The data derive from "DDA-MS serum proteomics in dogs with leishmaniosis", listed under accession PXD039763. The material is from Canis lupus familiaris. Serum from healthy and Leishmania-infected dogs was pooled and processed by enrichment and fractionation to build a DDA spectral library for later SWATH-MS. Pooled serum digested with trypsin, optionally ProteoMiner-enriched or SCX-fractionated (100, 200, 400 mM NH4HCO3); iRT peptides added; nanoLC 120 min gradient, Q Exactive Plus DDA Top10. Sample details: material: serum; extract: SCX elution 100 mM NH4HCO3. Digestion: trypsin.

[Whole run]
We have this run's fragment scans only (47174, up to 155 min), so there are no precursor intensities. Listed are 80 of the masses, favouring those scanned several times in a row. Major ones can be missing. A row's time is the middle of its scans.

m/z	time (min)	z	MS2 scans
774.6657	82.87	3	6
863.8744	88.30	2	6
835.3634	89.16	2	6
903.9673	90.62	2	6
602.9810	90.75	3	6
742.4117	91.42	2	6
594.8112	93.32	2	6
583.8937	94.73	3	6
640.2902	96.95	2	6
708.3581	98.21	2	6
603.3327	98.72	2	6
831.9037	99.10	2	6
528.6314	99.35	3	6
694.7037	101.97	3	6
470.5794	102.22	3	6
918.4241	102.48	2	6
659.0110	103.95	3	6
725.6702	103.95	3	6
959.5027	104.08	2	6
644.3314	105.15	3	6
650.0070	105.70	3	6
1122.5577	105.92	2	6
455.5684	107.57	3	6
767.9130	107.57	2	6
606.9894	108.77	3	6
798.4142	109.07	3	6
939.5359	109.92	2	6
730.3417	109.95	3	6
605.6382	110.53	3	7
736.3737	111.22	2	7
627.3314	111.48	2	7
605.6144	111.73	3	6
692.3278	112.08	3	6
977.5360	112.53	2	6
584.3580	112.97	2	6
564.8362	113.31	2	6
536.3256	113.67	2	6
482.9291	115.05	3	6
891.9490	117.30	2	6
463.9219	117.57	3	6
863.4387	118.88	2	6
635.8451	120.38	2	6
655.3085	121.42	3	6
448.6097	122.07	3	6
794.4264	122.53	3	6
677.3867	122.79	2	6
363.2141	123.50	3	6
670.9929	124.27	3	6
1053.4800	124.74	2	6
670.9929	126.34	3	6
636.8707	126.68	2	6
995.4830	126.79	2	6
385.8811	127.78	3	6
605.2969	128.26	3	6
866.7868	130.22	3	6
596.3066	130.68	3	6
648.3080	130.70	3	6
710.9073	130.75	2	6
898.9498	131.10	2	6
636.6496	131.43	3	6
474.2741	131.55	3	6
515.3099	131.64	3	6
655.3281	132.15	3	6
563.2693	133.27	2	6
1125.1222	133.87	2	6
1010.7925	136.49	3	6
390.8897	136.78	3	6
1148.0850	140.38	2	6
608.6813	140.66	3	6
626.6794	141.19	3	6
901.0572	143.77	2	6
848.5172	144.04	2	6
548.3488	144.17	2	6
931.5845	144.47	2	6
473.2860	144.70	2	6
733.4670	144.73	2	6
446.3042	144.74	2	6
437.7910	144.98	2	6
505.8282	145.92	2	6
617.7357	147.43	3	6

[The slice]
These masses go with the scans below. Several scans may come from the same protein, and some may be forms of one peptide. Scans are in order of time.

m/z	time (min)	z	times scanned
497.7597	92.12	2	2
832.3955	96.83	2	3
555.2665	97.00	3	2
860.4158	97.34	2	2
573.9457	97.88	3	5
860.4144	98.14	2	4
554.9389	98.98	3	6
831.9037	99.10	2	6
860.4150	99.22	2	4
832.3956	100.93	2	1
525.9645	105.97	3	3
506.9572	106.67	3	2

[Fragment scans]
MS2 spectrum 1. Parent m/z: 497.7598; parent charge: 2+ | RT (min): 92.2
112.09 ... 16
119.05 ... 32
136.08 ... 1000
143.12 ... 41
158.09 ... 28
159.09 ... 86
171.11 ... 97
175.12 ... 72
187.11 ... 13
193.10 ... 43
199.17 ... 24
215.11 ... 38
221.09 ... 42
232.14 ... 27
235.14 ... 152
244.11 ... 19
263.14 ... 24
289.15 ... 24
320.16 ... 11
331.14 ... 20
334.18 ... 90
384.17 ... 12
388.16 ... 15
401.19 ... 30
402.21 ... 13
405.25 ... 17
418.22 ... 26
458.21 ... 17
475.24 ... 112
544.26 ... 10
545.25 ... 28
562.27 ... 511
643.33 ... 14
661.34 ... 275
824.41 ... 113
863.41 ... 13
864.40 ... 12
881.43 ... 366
Candidate sequences:
1. IGYVSGWGR, secure
Assigned peaks: y1 = 175.12, y2 = 232.14, y3 = 418.22, y4 = 475.24, y5 = 562.27, y6 = 661.34, y7 = 824.41, y8 = 881.43, b2 = 171.11, b3 = 334.18, y1-NH3 = 158.09, y2-NH3 = 215.11, y3-NH3 = 401.19, y4-NH3 = 458.21, y5-H2O = 544.26, y5-NH3 = 545.25, y6-H2O = 643.33, y8-H2O = 863.41, y8-NH3 = 864.40, a2 = 143.12, VS internal = 187.11, GY-CO internal = 193.10, GY internal = 221.09, YV-CO internal = 235.14, GW internal = 244.11, YV internal = 263.14, GYV internal = 320.16, SGW internal = 331.14, SGWG internal = 388.16, imm R-NH3 = 112.09, imm Y = 136.08, imm W = 159.09

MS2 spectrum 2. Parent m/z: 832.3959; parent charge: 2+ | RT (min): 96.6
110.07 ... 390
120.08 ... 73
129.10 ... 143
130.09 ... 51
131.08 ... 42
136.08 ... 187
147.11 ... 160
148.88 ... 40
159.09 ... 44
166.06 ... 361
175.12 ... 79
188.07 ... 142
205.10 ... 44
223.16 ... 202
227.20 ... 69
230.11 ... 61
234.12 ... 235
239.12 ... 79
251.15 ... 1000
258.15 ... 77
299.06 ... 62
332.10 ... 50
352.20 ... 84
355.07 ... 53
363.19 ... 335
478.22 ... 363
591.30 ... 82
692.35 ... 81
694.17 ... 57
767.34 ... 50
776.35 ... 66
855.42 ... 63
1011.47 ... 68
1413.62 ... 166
Candidate sequences:
1. LHTEGDGVYTLN(+0.98)SEK, secure
Assigned peaks: y1 = 147.11, y3 = 363.19, y4 = 478.22, y5 = 591.30, y6 = 692.35, y7 = 855.42, b2 = 251.15, b3 = 352.20, y1-H2O = 129.10, y1-NH3 = 130.09, y2-H2O = 258.15, y14-NH3^2 = 767.34, a2 = 223.16, HT internal = 239.12, imm H = 110.07, imm Y = 136.08

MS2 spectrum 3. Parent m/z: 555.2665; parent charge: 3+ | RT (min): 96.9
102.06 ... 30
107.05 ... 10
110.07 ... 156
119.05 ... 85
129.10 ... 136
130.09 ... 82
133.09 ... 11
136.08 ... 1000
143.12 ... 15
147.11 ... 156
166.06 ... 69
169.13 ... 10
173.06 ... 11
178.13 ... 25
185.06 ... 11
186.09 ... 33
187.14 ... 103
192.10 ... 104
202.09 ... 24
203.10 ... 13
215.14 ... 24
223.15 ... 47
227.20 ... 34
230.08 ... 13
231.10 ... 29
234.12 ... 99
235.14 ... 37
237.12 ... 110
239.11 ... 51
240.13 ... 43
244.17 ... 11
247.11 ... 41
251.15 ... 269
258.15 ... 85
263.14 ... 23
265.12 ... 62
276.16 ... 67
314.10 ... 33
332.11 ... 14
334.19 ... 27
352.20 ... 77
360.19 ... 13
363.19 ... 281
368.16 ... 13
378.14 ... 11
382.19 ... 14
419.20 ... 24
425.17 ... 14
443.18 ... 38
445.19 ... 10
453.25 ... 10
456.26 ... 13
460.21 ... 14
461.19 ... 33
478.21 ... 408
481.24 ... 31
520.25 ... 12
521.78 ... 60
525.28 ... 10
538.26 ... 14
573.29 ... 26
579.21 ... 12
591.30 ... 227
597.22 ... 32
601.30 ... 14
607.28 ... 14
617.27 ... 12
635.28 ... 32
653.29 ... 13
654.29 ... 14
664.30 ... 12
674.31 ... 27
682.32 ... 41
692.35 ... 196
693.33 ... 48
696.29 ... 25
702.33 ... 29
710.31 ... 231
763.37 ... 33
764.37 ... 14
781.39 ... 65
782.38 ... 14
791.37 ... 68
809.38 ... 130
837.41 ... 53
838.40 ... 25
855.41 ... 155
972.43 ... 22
Same neutral mass as scan 2, at another charge and at about the same time. The peaks in common include that scan's b2, b3, y1, y3, y4, y5, y6 and y7.
Candidate sequences:
1. LHTEGDGVYTLN(+0.98)SEK, secure
Assigned peaks: y1 = 147.11, y2 = 276.16, y3 = 363.19, y4 = 478.21, y5 = 591.30, y6 = 692.35, y7 = 855.41, b2 = 251.15, b3 = 352.20, b4 = 481.24, b5 = 538.26, b6 = 653.29, b7 = 710.31, b8 = 809.38, b9 = 972.43, y1-H2O = 129.10, y1-NH3 = 130.09, y2-H2O = 258.15, y4-H2O = 460.21, y4-NH3 = 461.19, y4-NH3^2 = 231.10, y5-H2O = 573.29, y7-H2O = 837.41, y7-H2O^2 = 419.20, b3-H2O = 334.19, b5-H2O = 520.25, b6-H2O = 635.28, b8-H2O = 791.37, a2 = 223.15, a4 = 453.25, a7 = 682.32, a8 = 781.39, GD internal = 173.06, TL-CO internal = 187.14, TL internal = 215.14, GDG internal = 230.08, VY-CO internal = 235.14, YT-CO internal = 237.12, HT internal = 239.11, YT-H2O internal = 247.11, VY internal = 263.14, YT internal = 265.12, N(+0.98)SE-H2O internal = 314.10, N(+0.98)SE internal = 332.11, HTE internal = 368.16, LN(+0.98)SE internal = 445.19, imm E = 102.06, imm H = 110.07, imm Y = 136.08

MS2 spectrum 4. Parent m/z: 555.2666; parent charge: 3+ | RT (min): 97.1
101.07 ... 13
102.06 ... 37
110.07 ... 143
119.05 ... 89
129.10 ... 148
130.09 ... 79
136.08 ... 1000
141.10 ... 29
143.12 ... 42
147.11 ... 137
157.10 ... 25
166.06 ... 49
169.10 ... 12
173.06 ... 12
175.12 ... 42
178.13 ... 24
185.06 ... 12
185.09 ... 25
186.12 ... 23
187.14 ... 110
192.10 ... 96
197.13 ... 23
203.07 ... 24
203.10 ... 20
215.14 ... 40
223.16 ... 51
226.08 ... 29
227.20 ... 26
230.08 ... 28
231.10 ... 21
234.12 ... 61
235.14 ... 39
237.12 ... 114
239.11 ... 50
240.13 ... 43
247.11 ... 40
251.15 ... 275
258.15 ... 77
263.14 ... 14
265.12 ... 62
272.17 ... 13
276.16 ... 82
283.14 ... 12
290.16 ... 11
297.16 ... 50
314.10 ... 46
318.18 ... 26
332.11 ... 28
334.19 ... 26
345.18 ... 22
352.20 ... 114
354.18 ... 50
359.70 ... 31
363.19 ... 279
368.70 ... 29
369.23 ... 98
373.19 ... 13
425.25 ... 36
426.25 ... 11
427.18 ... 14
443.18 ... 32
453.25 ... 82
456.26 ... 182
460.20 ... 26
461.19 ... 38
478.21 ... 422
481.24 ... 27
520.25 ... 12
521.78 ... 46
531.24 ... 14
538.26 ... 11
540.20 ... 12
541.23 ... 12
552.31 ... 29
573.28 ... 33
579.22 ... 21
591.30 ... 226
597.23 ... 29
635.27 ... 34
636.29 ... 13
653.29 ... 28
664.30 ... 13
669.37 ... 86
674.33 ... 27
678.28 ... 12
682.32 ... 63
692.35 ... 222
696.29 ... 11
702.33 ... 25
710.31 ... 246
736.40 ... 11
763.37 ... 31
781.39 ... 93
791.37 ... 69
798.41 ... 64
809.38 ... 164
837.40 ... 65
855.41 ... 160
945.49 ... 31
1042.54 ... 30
Same precursor as scan 3 and at about the same time. Recurring here: scan 3's b8, y1, y2, y3, y4, y5, y6 and y7.
Candidate sequences:
1. LHTEGDGVYTLN(+0.98)SEK, secure
Assigned peaks: y1 = 147.11, y2 = 276.16, y3 = 363.19, y4 = 478.21, y5 = 591.30, y6 = 692.35, y7 = 855.41, b2 = 251.15, b3 = 352.20, b4 = 481.24, b5 = 538.26, b6 = 653.29, b7 = 710.31, b8 = 809.38, y1-H2O = 129.10, y1-NH3 = 130.09, y2-H2O = 258.15, y3-H2O = 345.18, y4-H2O = 460.20, y4-NH3 = 461.19, y4-NH3^2 = 231.10, y5-H2O = 573.28, y6-H2O = 674.33, y7-H2O = 837.40, b3-H2O = 334.19, b5-H2O = 520.25, b6-H2O = 635.27, b8-H2O = 791.37, a2 = 223.16, a4 = 453.25, a7 = 682.32, a8 = 781.39, GV internal = 157.10, GD internal = 173.06, N(+0.98)S-H2O internal = 185.06, TL-CO internal = 187.14, TL-H2O internal = 197.13, N(+0.98)S internal = 203.07, TL internal = 215.14, VY-CO internal = 235.14, YT-CO internal = 237.12, HT internal = 239.11, YT-H2O internal = 247.11, VY internal = 263.14, YT internal = 265.12, N(+0.98)SE-H2O internal = 314.10, N(+0.98)SE internal = 332.11, imm E = 102.06, imm H = 110.07, imm Y = 136.08

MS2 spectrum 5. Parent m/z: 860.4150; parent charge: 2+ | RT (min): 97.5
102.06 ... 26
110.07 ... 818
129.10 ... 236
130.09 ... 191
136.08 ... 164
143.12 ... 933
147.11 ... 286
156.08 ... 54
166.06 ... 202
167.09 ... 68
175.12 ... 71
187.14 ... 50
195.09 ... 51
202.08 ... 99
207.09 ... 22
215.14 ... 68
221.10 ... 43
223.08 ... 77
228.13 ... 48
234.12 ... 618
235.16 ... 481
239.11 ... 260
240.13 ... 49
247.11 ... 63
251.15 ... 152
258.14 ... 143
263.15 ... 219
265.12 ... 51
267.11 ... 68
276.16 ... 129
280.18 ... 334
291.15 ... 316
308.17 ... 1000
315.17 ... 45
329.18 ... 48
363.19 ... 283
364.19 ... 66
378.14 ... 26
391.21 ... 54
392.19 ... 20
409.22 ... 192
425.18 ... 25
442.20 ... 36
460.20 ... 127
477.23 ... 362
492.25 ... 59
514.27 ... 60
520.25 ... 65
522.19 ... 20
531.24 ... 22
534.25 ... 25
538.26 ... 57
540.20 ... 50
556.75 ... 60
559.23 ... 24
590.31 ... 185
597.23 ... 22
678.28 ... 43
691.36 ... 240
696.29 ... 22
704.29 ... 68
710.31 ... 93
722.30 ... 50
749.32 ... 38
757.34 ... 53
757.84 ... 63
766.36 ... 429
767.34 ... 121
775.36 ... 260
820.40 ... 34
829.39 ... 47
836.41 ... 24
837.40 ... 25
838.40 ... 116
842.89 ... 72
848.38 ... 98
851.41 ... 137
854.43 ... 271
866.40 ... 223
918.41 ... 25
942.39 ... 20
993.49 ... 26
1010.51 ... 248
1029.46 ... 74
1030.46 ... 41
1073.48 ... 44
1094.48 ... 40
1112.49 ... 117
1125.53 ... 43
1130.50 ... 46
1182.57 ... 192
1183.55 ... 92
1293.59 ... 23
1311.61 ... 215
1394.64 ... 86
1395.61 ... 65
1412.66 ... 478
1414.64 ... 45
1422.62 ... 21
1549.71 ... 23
Compared with scan 4, this peptide measures about 56.04 Da heavier. Shared peaks include scan 4's y1, y2 and y3.
Candidate sequences:
1. (+57.02)-LHTEGDGVYTLNSEK, favoured
2. LH(+57.02)TEGDGVYTLNSEK, outside chance
Assigned peaks under the best match: y1 = 147.11, y2 = 276.16, y3 = 363.19, y4 = 477.23, y5 = 590.31, y6 = 691.36, y7 = 854.43, y9 = 1010.51, y11 = 1182.57, y12 = 1311.61, y13 = 1412.66, y14 = 1549.71, y14^2 = 775.36, b2 = 308.17, b3 = 409.22, b4 = 538.26, b6 = 710.31, b7 = 767.34, b8 = 866.40, b9 = 1029.46, b10 = 1130.50, y1-H2O = 129.10, y1-NH3 = 130.09, y2-H2O = 258.14, y4-NH3 = 460.20, y7-H2O = 836.41, y7-NH3 = 837.40, y9-NH3 = 993.49, y12-H2O = 1293.59, y13-H2O = 1394.64, y14-H2O^2 = 766.36, b3-H2O = 391.21, b4-H2O = 520.25, b7-H2O = 749.32, b8-H2O = 848.38, b10-H2O = 1112.49, b10-H2O^2 = 556.75, a1 = 143.12, a2 = 280.18, a8 = 838.40, parent-H2O^2 = 851.41, TL-CO internal = 187.14, NS internal = 202.08, TL internal = 215.14, HT-H2O internal = 221.10, LN internal = 228.13, HT internal = 239.11, YT-H2O internal = 247.11, YT internal = 265.12, LNS internal = 315.17, TLN internal = 329.18, HTEG internal = 425.18, imm E = 102.06, imm H = 110.07, imm Y = 136.08

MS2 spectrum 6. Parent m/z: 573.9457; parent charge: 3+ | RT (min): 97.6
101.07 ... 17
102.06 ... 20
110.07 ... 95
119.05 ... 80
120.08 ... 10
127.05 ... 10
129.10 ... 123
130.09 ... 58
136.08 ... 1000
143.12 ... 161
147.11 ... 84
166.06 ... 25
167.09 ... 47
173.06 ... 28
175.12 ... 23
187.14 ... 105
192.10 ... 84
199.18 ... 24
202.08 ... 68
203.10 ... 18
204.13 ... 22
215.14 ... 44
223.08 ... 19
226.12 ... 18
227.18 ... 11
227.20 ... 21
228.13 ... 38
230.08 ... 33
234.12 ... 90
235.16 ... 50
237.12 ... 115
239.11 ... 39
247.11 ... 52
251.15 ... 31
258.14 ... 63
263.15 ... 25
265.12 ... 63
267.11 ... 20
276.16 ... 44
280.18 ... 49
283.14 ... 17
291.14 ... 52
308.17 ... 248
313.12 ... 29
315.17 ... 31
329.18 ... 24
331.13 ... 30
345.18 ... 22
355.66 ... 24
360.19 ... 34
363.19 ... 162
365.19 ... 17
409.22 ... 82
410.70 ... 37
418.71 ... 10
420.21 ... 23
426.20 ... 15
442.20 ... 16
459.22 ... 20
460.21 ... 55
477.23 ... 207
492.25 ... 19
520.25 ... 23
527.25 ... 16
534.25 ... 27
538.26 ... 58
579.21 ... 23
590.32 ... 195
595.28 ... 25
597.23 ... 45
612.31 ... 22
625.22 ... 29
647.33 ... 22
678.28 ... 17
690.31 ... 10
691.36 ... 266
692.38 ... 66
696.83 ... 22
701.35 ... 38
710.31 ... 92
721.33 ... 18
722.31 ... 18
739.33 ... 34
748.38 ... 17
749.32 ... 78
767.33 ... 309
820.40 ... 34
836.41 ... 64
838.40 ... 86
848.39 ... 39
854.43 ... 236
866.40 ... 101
Candidate sequences:
1. LH(+57.02)TEGDGVYTLNSEK, uncertain
2. (+57.02)-LHTEGDGVYTLNSEK, outside chance
Assigned peaks under the best match: y1 = 147.11, y2 = 276.16, y3 = 363.19, y4 = 477.23, y5 = 590.32, y6 = 691.36, y7 = 854.43, b2 = 308.17, b3 = 409.22, b4 = 538.26, b5 = 595.28, b6 = 710.31, b6^2 = 355.66, b7 = 767.33, b8 = 866.40, y1-H2O = 129.10, y1-NH3 = 130.09, y2-H2O = 258.14, y3-H2O = 345.18, y4-H2O = 459.22, y4-NH3 = 460.21, y7-H2O = 836.41, y7-H2O^2 = 418.71, b4-H2O = 520.25, b7-H2O = 749.32, b8-H2O = 848.39, a2 = 280.18, a7 = 739.33, a8 = 838.40, GD internal = 173.06, TL-CO internal = 187.14, NS internal = 202.08, TL internal = 215.14, LN internal = 228.13, GDG internal = 230.08, YT-CO internal = 237.12, YT-H2O internal = 247.11, YT internal = 265.12, NSE-H2O internal = 313.12, LNS internal = 315.17, TLN internal = 329.18, NSE internal = 331.13, YTLN internal = 492.25, imm E = 102.06, imm H = 110.07, imm Y = 136.08

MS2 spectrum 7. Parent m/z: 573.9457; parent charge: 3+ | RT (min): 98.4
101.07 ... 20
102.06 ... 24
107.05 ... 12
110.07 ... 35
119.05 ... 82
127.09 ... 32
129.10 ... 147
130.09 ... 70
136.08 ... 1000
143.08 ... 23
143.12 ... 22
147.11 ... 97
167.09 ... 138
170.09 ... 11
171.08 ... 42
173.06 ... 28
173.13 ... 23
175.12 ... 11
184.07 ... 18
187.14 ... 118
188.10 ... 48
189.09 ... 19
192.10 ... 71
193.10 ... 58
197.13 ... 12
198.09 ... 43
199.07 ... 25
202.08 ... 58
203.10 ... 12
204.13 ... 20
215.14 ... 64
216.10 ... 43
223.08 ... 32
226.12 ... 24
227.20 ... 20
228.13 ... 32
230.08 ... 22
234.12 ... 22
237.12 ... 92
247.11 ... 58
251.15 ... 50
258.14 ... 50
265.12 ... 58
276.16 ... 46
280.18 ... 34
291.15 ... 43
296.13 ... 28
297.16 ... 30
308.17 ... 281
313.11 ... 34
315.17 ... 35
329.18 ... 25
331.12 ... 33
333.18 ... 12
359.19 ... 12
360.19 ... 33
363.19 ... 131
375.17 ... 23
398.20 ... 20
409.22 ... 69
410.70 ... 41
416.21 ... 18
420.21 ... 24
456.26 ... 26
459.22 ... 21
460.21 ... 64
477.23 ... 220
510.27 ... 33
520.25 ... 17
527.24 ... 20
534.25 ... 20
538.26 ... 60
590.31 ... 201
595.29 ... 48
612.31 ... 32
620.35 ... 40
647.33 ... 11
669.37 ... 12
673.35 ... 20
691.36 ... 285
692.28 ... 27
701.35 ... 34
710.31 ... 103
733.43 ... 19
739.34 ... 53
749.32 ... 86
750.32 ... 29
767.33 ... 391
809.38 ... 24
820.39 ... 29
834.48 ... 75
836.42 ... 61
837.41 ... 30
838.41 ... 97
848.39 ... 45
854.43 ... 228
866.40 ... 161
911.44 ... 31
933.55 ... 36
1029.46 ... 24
Candidate sequences:
1. LH(+57.02)TEGDGVYTLNSEK, uncertain
2. (+57.02)-LHTEGDGVYTLNSEK, outside chance
Assigned peaks under the best match: y1 = 147.11, y2 = 276.16, y3 = 363.19, y4 = 477.23, y5 = 590.31, y6 = 691.36, y7 = 854.43, b2 = 308.17, b3 = 409.22, b4 = 538.26, b5 = 595.29, b6 = 710.31, b7 = 767.33, b8 = 866.40, b9 = 1029.46, y1-H2O = 129.10, y1-NH3 = 130.09, y2-H2O = 258.14, y4-H2O = 459.22, y4-NH3 = 460.21, y6-H2O = 673.35, y7-H2O = 836.42, y7-NH3 = 837.41, b4-H2O = 520.25, b7-H2O = 749.32, b7-H2O^2 = 375.17, b8-H2O = 848.39, a2 = 280.18, a4 = 510.27, a7 = 739.34, a8 = 838.41, GD internal = 173.06, NS-H2O internal = 184.07, TL-CO internal = 187.14, TL-H2O internal = 197.13, NS internal = 202.08, TL internal = 215.14, LN internal = 228.13, GDG internal = 230.08, YT-CO internal = 237.12, YT-H2O internal = 247.11, YT internal = 265.12, H(+57.02)T internal = 296.13, LNS-H2O internal = 297.16, NSE-H2O internal = 313.11, LNS internal = 315.17, TLN internal = 329.18, NSE internal = 331.12, TLNS internal = 416.21, imm E = 102.06, imm H = 110.07, imm Y = 136.08

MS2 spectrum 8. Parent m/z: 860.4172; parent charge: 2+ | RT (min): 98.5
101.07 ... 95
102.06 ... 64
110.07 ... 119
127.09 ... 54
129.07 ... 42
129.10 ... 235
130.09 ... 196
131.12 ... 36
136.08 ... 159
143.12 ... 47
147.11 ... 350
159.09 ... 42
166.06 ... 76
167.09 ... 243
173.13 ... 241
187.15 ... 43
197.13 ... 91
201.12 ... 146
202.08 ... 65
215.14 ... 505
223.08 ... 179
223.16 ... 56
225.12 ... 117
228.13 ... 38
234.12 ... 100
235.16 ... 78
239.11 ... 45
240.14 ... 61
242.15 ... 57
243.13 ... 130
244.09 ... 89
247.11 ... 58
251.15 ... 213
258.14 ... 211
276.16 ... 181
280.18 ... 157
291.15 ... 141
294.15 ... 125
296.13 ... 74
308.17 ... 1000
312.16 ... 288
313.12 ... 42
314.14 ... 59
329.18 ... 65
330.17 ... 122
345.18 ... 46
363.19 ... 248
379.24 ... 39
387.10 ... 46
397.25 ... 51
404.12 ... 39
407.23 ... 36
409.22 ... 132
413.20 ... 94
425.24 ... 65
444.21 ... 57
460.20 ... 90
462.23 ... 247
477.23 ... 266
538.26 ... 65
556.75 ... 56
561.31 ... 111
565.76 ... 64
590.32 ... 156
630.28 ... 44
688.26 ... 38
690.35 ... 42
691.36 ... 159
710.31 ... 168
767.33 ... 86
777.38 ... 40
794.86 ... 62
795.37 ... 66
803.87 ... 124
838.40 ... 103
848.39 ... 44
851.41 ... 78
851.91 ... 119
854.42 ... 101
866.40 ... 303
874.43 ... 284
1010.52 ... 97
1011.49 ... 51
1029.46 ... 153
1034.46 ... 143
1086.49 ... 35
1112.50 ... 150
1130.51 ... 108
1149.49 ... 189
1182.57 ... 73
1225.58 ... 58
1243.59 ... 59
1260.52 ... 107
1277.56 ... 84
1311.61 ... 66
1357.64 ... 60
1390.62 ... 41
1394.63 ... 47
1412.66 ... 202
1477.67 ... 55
Relative to scan 4, this peptide measures about 56.04 Da heavier. Shared peaks include scan 4's y1, y2 and y3.
Candidate sequences:
1. LH(+57.02)TEGDGVYTLNSEK, favoured
Assigned peaks: y1 = 147.11, y2 = 276.16, y3 = 363.19, y4 = 477.23, y5 = 590.32, y6 = 691.36, y7 = 854.42, y9 = 1010.52, y11 = 1182.57, y12 = 1311.61, y13 = 1412.66, y14^2 = 803.87, b2 = 308.17, b3 = 409.22, b4 = 538.26, b6 = 710.31, b7 = 767.33, b8 = 866.40, b9 = 1029.46, b10 = 1130.51, b10^2 = 565.76, b11 = 1243.59, b12 = 1357.64, y1-H2O = 129.10, y1-NH3 = 130.09, y2-H2O = 258.14, y3-H2O = 345.18, y4-NH3 = 460.20, y13-H2O = 1394.63, y14-H2O^2 = 794.86, b8-H2O = 848.39, b10-H2O = 1112.50, b10-H2O^2 = 556.75, b11-H2O = 1225.58, a2 = 280.18, a8 = 838.40, parent-H2O^2 = 851.41, TL-CO internal = 187.15, TL-H2O internal = 197.13, NS internal = 202.08, TL internal = 215.14, LN internal = 228.13, H(+57.02)T internal = 296.13, TLN internal = 329.18, LNSE internal = 444.21, imm E = 102.06, imm H = 110.07, imm Y = 136.08, y14-H2O^2 iso1 = 795.37, parent-H2O^2 iso1 = 851.91

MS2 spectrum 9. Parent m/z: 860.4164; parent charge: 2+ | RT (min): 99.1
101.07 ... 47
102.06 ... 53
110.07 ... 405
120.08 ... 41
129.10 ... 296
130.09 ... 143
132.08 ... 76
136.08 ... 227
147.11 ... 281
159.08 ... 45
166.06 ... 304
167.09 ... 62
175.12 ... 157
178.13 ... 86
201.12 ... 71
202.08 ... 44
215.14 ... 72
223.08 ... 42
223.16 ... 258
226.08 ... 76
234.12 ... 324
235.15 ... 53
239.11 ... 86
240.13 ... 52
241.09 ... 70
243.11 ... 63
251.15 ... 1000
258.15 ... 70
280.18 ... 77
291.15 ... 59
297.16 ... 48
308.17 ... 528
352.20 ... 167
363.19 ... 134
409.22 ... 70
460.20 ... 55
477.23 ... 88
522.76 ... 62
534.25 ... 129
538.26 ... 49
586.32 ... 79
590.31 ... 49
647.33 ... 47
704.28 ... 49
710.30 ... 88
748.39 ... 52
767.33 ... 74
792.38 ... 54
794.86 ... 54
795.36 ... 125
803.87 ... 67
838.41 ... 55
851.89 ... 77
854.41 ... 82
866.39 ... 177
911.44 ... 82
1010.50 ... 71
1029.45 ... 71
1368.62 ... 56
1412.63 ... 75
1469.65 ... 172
Candidate sequences:
1. LHTE(+57.02)GDGVYTLNSEK, uncertain
2. LHTEGD(+57.02)GVYTLNSEK, outside chance
Assigned peaks under the best match: y1 = 147.11, y3 = 363.19, y4 = 477.23, y5 = 590.31, y7 = 854.41, y9 = 1010.50, y12 = 1368.62, y13 = 1469.65, y14^2 = 803.87, b2 = 251.15, b3 = 352.20, b4 = 538.26, b6 = 710.30, b7 = 767.33, b8 = 866.39, b9 = 1029.45, y1-H2O = 129.10, y1-NH3 = 130.09, y2-H2O = 258.15, y4-NH3 = 460.20, y14-H2O^2 = 794.86, y14-NH3^2 = 795.36, a2 = 223.16, a8 = 838.41, parent-NH3^2 = 851.89, NS internal = 202.08, TL internal = 215.14, HT internal = 239.11, imm E = 102.06, imm H = 110.07, imm Y = 136.08

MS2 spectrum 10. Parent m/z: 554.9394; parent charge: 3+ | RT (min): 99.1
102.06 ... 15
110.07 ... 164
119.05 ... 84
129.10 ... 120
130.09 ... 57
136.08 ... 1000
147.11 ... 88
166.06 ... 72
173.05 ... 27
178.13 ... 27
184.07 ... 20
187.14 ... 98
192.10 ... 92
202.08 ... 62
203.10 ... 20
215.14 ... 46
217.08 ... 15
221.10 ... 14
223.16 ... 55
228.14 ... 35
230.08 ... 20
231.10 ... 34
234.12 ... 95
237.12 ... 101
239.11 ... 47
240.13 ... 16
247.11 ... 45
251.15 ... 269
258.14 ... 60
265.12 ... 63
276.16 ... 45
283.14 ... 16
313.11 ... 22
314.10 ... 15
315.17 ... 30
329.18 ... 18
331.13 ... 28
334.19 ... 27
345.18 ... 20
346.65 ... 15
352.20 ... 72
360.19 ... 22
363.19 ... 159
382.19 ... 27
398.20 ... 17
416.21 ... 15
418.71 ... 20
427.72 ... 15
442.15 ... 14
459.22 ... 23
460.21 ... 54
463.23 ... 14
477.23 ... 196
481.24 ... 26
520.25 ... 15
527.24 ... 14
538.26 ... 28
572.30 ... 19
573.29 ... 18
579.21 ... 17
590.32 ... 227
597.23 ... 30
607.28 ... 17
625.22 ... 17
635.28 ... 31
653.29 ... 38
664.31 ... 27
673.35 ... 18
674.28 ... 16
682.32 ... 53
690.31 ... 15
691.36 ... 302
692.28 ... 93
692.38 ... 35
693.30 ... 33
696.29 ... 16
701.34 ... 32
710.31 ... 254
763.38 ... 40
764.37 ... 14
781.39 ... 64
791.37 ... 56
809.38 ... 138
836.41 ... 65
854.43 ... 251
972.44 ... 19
Relative to scan 2, this peptide measures about 0.98 Da lighter. The peaks in common include scan 2's b2, b3, y1 and y3. Moved by the same mass: that scan's y4 to 477.23, y5 to 590.32, y6 to 691.36, y7 to 854.43.
Candidate sequences:
1. LHTEGDGVYTLNSEK, secure
Assigned peaks: y1 = 147.11, y2 = 276.16, y3 = 363.19, y4 = 477.23, y5 = 590.32, y6 = 691.36, y7 = 854.43, y7^2 = 427.72, b2 = 251.15, b3 = 352.20, b4 = 481.24, b5 = 538.26, b6 = 653.29, b7 = 710.31, b8 = 809.38, b9 = 972.44, y1-H2O = 129.10, y1-NH3 = 130.09, y2-H2O = 258.14, y3-H2O = 345.18, y4-H2O = 459.22, y5-H2O = 572.30, y5-NH3 = 573.29, y6-H2O = 673.35, y7-H2O = 836.41, y7-H2O^2 = 418.71, b3-H2O = 334.19, b4-H2O = 463.23, b5-H2O = 520.25, b6-H2O = 635.28, b7-H2O^2 = 346.65, b8-H2O = 791.37, a2 = 223.16, a7 = 682.32, a8 = 781.39, GD internal = 173.05, NS-H2O internal = 184.07, TL-CO internal = 187.14, NS internal = 202.08, TE-CO internal = 203.10, TL internal = 215.14, SE internal = 217.08, HT-H2O internal = 221.10, LN internal = 228.14, TE internal = 231.10, YT-CO internal = 237.12, HT internal = 239.11, YT-H2O internal = 247.11, YT internal = 265.12, NSE-H2O internal = 313.11, LNS internal = 315.17, TLN internal = 329.18, NSE internal = 331.13, TLNS internal = 416.21, imm E = 102.06, imm H = 110.07, imm Y = 136.08

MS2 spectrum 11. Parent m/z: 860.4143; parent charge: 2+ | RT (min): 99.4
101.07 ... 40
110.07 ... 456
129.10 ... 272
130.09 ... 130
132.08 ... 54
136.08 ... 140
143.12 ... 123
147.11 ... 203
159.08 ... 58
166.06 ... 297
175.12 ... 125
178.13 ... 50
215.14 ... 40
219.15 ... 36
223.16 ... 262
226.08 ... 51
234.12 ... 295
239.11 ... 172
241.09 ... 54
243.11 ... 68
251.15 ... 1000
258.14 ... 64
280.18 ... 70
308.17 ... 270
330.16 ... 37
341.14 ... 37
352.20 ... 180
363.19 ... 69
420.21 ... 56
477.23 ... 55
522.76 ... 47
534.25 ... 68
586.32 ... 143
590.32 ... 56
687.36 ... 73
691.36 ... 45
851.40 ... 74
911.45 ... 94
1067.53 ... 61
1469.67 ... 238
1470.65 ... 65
Candidate sequences: unassigned

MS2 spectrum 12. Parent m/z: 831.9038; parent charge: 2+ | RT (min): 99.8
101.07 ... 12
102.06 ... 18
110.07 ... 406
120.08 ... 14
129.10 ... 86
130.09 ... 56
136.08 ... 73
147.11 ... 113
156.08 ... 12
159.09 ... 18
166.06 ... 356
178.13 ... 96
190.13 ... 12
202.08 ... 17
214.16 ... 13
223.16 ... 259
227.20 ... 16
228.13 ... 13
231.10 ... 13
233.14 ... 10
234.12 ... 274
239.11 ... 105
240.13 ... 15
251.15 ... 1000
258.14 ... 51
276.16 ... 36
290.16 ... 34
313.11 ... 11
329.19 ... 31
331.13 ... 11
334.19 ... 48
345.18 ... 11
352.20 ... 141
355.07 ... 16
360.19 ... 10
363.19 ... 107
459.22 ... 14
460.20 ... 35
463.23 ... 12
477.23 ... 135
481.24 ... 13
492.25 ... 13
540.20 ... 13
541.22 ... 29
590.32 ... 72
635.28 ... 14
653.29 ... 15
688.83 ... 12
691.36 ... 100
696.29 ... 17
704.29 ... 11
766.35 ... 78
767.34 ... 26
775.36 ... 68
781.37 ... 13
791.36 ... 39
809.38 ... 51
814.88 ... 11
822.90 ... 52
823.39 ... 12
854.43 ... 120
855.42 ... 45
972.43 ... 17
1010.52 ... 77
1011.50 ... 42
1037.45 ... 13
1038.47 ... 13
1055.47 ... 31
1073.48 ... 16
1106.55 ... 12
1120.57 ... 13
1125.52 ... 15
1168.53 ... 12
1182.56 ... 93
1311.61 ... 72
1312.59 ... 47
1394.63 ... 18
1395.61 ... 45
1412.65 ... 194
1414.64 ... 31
The same neutral mass as scan 10, in a different charge state. Shared peaks include that scan's b8, y1, y2, y3, y4, y5, y6 and y7.
Candidate sequences:
1. LHTEGDGVYTLNSEK, secure
Assigned peaks: y1 = 147.11, y2 = 276.16, y3 = 363.19, y4 = 477.23, y5 = 590.32, y6 = 691.36, y7 = 854.43, y9 = 1010.52, y11 = 1182.56, y12 = 1311.61, y13 = 1412.65, y14^2 = 775.36, b2 = 251.15, b3 = 352.20, b4 = 481.24, b6 = 653.29, b8 = 809.38, b10 = 1073.48, y1-H2O = 129.10, y1-NH3 = 130.09, y2-H2O = 258.14, y3-H2O = 345.18, y4-H2O = 459.22, y4-NH3 = 460.20, y13-H2O = 1394.63, y14-H2O^2 = 766.35, b2-H2O = 233.14, b3-H2O = 334.19, b4-H2O = 463.23, b6-H2O = 635.28, b8-H2O = 791.36, a2 = 223.16, parent-H2O^2 = 822.90, parent-NH3^2 = 823.39, NS internal = 202.08, LN internal = 228.13, TE internal = 231.10, HT internal = 239.11, NSE-H2O internal = 313.11, NSE internal = 331.13, YTLN internal = 492.25, imm E = 102.06, imm H = 110.07, imm Y = 136.08

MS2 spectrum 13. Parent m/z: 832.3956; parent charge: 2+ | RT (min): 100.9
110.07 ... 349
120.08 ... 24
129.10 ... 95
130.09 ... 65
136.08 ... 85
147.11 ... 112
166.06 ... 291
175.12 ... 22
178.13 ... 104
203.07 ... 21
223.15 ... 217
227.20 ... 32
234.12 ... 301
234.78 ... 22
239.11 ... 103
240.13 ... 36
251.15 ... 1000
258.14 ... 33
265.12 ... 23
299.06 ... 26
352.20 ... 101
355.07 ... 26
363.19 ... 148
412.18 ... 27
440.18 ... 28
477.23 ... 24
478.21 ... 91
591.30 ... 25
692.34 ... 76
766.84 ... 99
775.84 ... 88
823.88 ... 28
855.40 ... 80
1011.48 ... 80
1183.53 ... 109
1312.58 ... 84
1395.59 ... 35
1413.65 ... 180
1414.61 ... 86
Same precursor as scan 2, but 4 min later. Recurring here: that scan's b2, b3, y1, y3, y4, y5, y6 and y7.
Candidate sequences:
1. LHTEGDGVYTLN(+0.98)SEK, secure
Assigned peaks: y1 = 147.11, y3 = 363.19, y4 = 478.21, y5 = 591.30, y6 = 692.34, y7 = 855.40, y9 = 1011.48, y11 = 1183.53, y12 = 1312.58, y13 = 1413.65, y14^2 = 775.84, b2 = 251.15, b3 = 352.20, y1-H2O = 129.10, y1-NH3 = 130.09, y2-H2O = 258.14, y14-H2O^2 = 766.84, a2 = 223.15, parent-NH3^2 = 823.88, N(+0.98)S internal = 203.07, HT internal = 239.11, YT internal = 265.12, imm H = 110.07, imm Y = 136.08

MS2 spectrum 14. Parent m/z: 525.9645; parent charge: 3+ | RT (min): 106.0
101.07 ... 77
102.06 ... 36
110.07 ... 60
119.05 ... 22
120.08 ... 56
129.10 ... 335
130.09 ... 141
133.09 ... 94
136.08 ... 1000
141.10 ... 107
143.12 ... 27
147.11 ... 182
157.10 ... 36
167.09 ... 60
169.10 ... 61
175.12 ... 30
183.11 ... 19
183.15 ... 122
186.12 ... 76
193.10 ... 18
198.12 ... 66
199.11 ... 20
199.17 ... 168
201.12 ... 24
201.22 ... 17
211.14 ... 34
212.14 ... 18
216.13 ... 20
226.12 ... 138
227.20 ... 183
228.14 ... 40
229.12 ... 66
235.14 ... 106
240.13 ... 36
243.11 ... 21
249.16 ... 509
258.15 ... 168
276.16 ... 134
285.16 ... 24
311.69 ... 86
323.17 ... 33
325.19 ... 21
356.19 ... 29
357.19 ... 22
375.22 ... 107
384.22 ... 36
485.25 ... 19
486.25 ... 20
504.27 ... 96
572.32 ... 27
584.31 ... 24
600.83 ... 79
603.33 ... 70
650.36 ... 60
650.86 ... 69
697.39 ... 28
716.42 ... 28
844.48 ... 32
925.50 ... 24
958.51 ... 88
Candidate sequences:
1. LYVGK(+57.02)NQLVEVEK, uncertain
2. (+57.02)-LYVGKNQLVEVEK, outside chance
Assigned peaks under the best match: y1 = 147.11, y2 = 276.16, y3 = 375.22, y4 = 504.27, y5 = 603.33, y6 = 716.42, y7 = 844.48, y8 = 958.51, y9^2 = 572.32, y10^2 = 600.83, y11^2 = 650.36, b11^2 = 650.86, y1-H2O = 129.10, y1-NH3 = 130.09, y2-H2O = 258.15, y4-H2O = 486.25, a2 = 249.16, VG internal = 157.10, VE-CO internal = 201.12, VE internal = 229.12, NQ internal = 243.11, NQL internal = 356.19, GK(+57.02)N internal = 357.19, GK(+57.02)NQ internal = 485.25, imm Q = 101.07, imm E = 102.06, imm Y = 136.08

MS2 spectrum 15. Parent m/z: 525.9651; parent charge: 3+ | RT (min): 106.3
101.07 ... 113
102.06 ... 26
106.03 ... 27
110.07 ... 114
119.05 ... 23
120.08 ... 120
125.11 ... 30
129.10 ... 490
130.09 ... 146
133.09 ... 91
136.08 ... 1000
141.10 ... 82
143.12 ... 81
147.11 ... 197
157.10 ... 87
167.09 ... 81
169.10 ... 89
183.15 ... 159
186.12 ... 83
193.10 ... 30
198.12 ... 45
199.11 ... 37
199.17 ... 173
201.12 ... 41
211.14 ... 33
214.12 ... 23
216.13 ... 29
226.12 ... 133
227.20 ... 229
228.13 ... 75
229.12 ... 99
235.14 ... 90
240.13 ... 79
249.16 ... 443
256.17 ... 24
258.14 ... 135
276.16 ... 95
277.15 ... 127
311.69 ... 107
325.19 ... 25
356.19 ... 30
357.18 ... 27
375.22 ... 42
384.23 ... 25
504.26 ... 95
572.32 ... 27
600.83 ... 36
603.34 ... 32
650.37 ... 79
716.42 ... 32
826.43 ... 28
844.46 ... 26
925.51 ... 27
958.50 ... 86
Candidate sequences:
1. LYVGK(+57.02)NQLVEVEK, probable
Assigned peaks: y1 = 147.11, y2 = 276.16, y3 = 375.22, y4 = 504.26, y5 = 603.34, y6 = 716.42, y8 = 958.50, y9^2 = 572.32, y10^2 = 600.83, y11^2 = 650.37, b2 = 277.15, y1-H2O = 129.10, y1-NH3 = 130.09, y2-H2O = 258.14, a2 = 249.16, VG internal = 157.10, VE-CO internal = 201.12, VE internal = 229.12, NQL internal = 356.19, imm Q = 101.07, imm E = 102.06, imm Y = 136.08

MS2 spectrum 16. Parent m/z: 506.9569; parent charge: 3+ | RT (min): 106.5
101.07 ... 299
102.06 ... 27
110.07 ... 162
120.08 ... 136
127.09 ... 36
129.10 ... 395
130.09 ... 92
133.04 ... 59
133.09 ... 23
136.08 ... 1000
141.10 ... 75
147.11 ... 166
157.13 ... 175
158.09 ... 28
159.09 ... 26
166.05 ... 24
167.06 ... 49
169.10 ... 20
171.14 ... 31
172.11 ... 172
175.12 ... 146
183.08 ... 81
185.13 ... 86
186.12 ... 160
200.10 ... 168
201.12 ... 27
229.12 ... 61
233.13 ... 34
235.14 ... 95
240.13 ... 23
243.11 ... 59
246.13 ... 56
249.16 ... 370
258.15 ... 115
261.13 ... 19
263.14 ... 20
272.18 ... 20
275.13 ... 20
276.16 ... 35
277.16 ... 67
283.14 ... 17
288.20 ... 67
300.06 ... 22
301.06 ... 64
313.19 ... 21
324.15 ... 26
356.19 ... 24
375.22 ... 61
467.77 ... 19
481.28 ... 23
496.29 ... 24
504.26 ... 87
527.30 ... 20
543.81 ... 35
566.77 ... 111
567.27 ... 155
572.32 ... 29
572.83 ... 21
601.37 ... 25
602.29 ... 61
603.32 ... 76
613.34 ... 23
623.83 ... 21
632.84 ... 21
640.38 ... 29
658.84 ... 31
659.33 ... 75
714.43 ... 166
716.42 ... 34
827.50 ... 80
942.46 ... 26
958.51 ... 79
Relative to scan 15, this peptide measures about 57.02 Da lighter. Recurring here: scan 15's b2, y1, y2, y3, y4, y6 and y8. Shifted by that mass, divided by the ion's charge: that scan's y9^2 to 543.81, y10^2 to 572.32.
Candidate sequences:
1. LYVGKNQLVEVEK, secure
Assigned peaks: y1 = 147.11, y2 = 276.16, y3 = 375.22, y4 = 504.26, y6 = 716.42, y8 = 958.51, y9^2 = 543.81, y10^2 = 572.32, b2 = 277.16, b10^2 = 572.83, y1-H2O = 129.10, y1-NH3 = 130.09, y2-H2O = 258.15, b11-H2O^2 = 613.34, a2 = 249.16, NQL internal = 356.19, imm Q = 101.07, imm E = 102.06, imm Y = 136.08

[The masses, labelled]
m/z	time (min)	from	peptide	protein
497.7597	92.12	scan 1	IGYVSGWGR	HP
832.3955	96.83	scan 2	LHTEGDGVYTLN(+0.98)SEK	HP
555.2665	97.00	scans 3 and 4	LHTEGDGVYTLN(+0.98)SEK	HP
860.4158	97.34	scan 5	(+57.02)-LHTEGDGVYTLNSEK (uncertain)	HP, if the peptide is right
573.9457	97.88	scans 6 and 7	LH(+57.02)TEGDGVYTLNSEK (only a guess)	HP, if the peptide is right
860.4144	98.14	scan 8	LH(+57.02)TEGDGVYTLNSEK (uncertain)	HP, if the peptide is right
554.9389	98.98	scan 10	LHTEGDGVYTLNSEK	HP
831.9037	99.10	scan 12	LHTEGDGVYTLNSEK	HP
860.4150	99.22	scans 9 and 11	LHTE(+57.02)GDGVYTLNSEK (only a guess)	HP, if the peptide is right
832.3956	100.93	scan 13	LHTEGDGVYTLN(+0.98)SEK	HP
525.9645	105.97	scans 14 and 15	LYVGK(+57.02)NQLVEVEK	HP
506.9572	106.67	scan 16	LYVGKNQLVEVEK	HP

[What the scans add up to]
- Scans 1, 2, 3, 4, 10, 12, 13, 14, 15 and 16: 3 peptides of Haptoglobin (HP, P19006). These scans cover residues 40-54, 146-158 and 201-209 of its 329 residues. Scans 5, 6, 7, 8 and 9 may belong here too.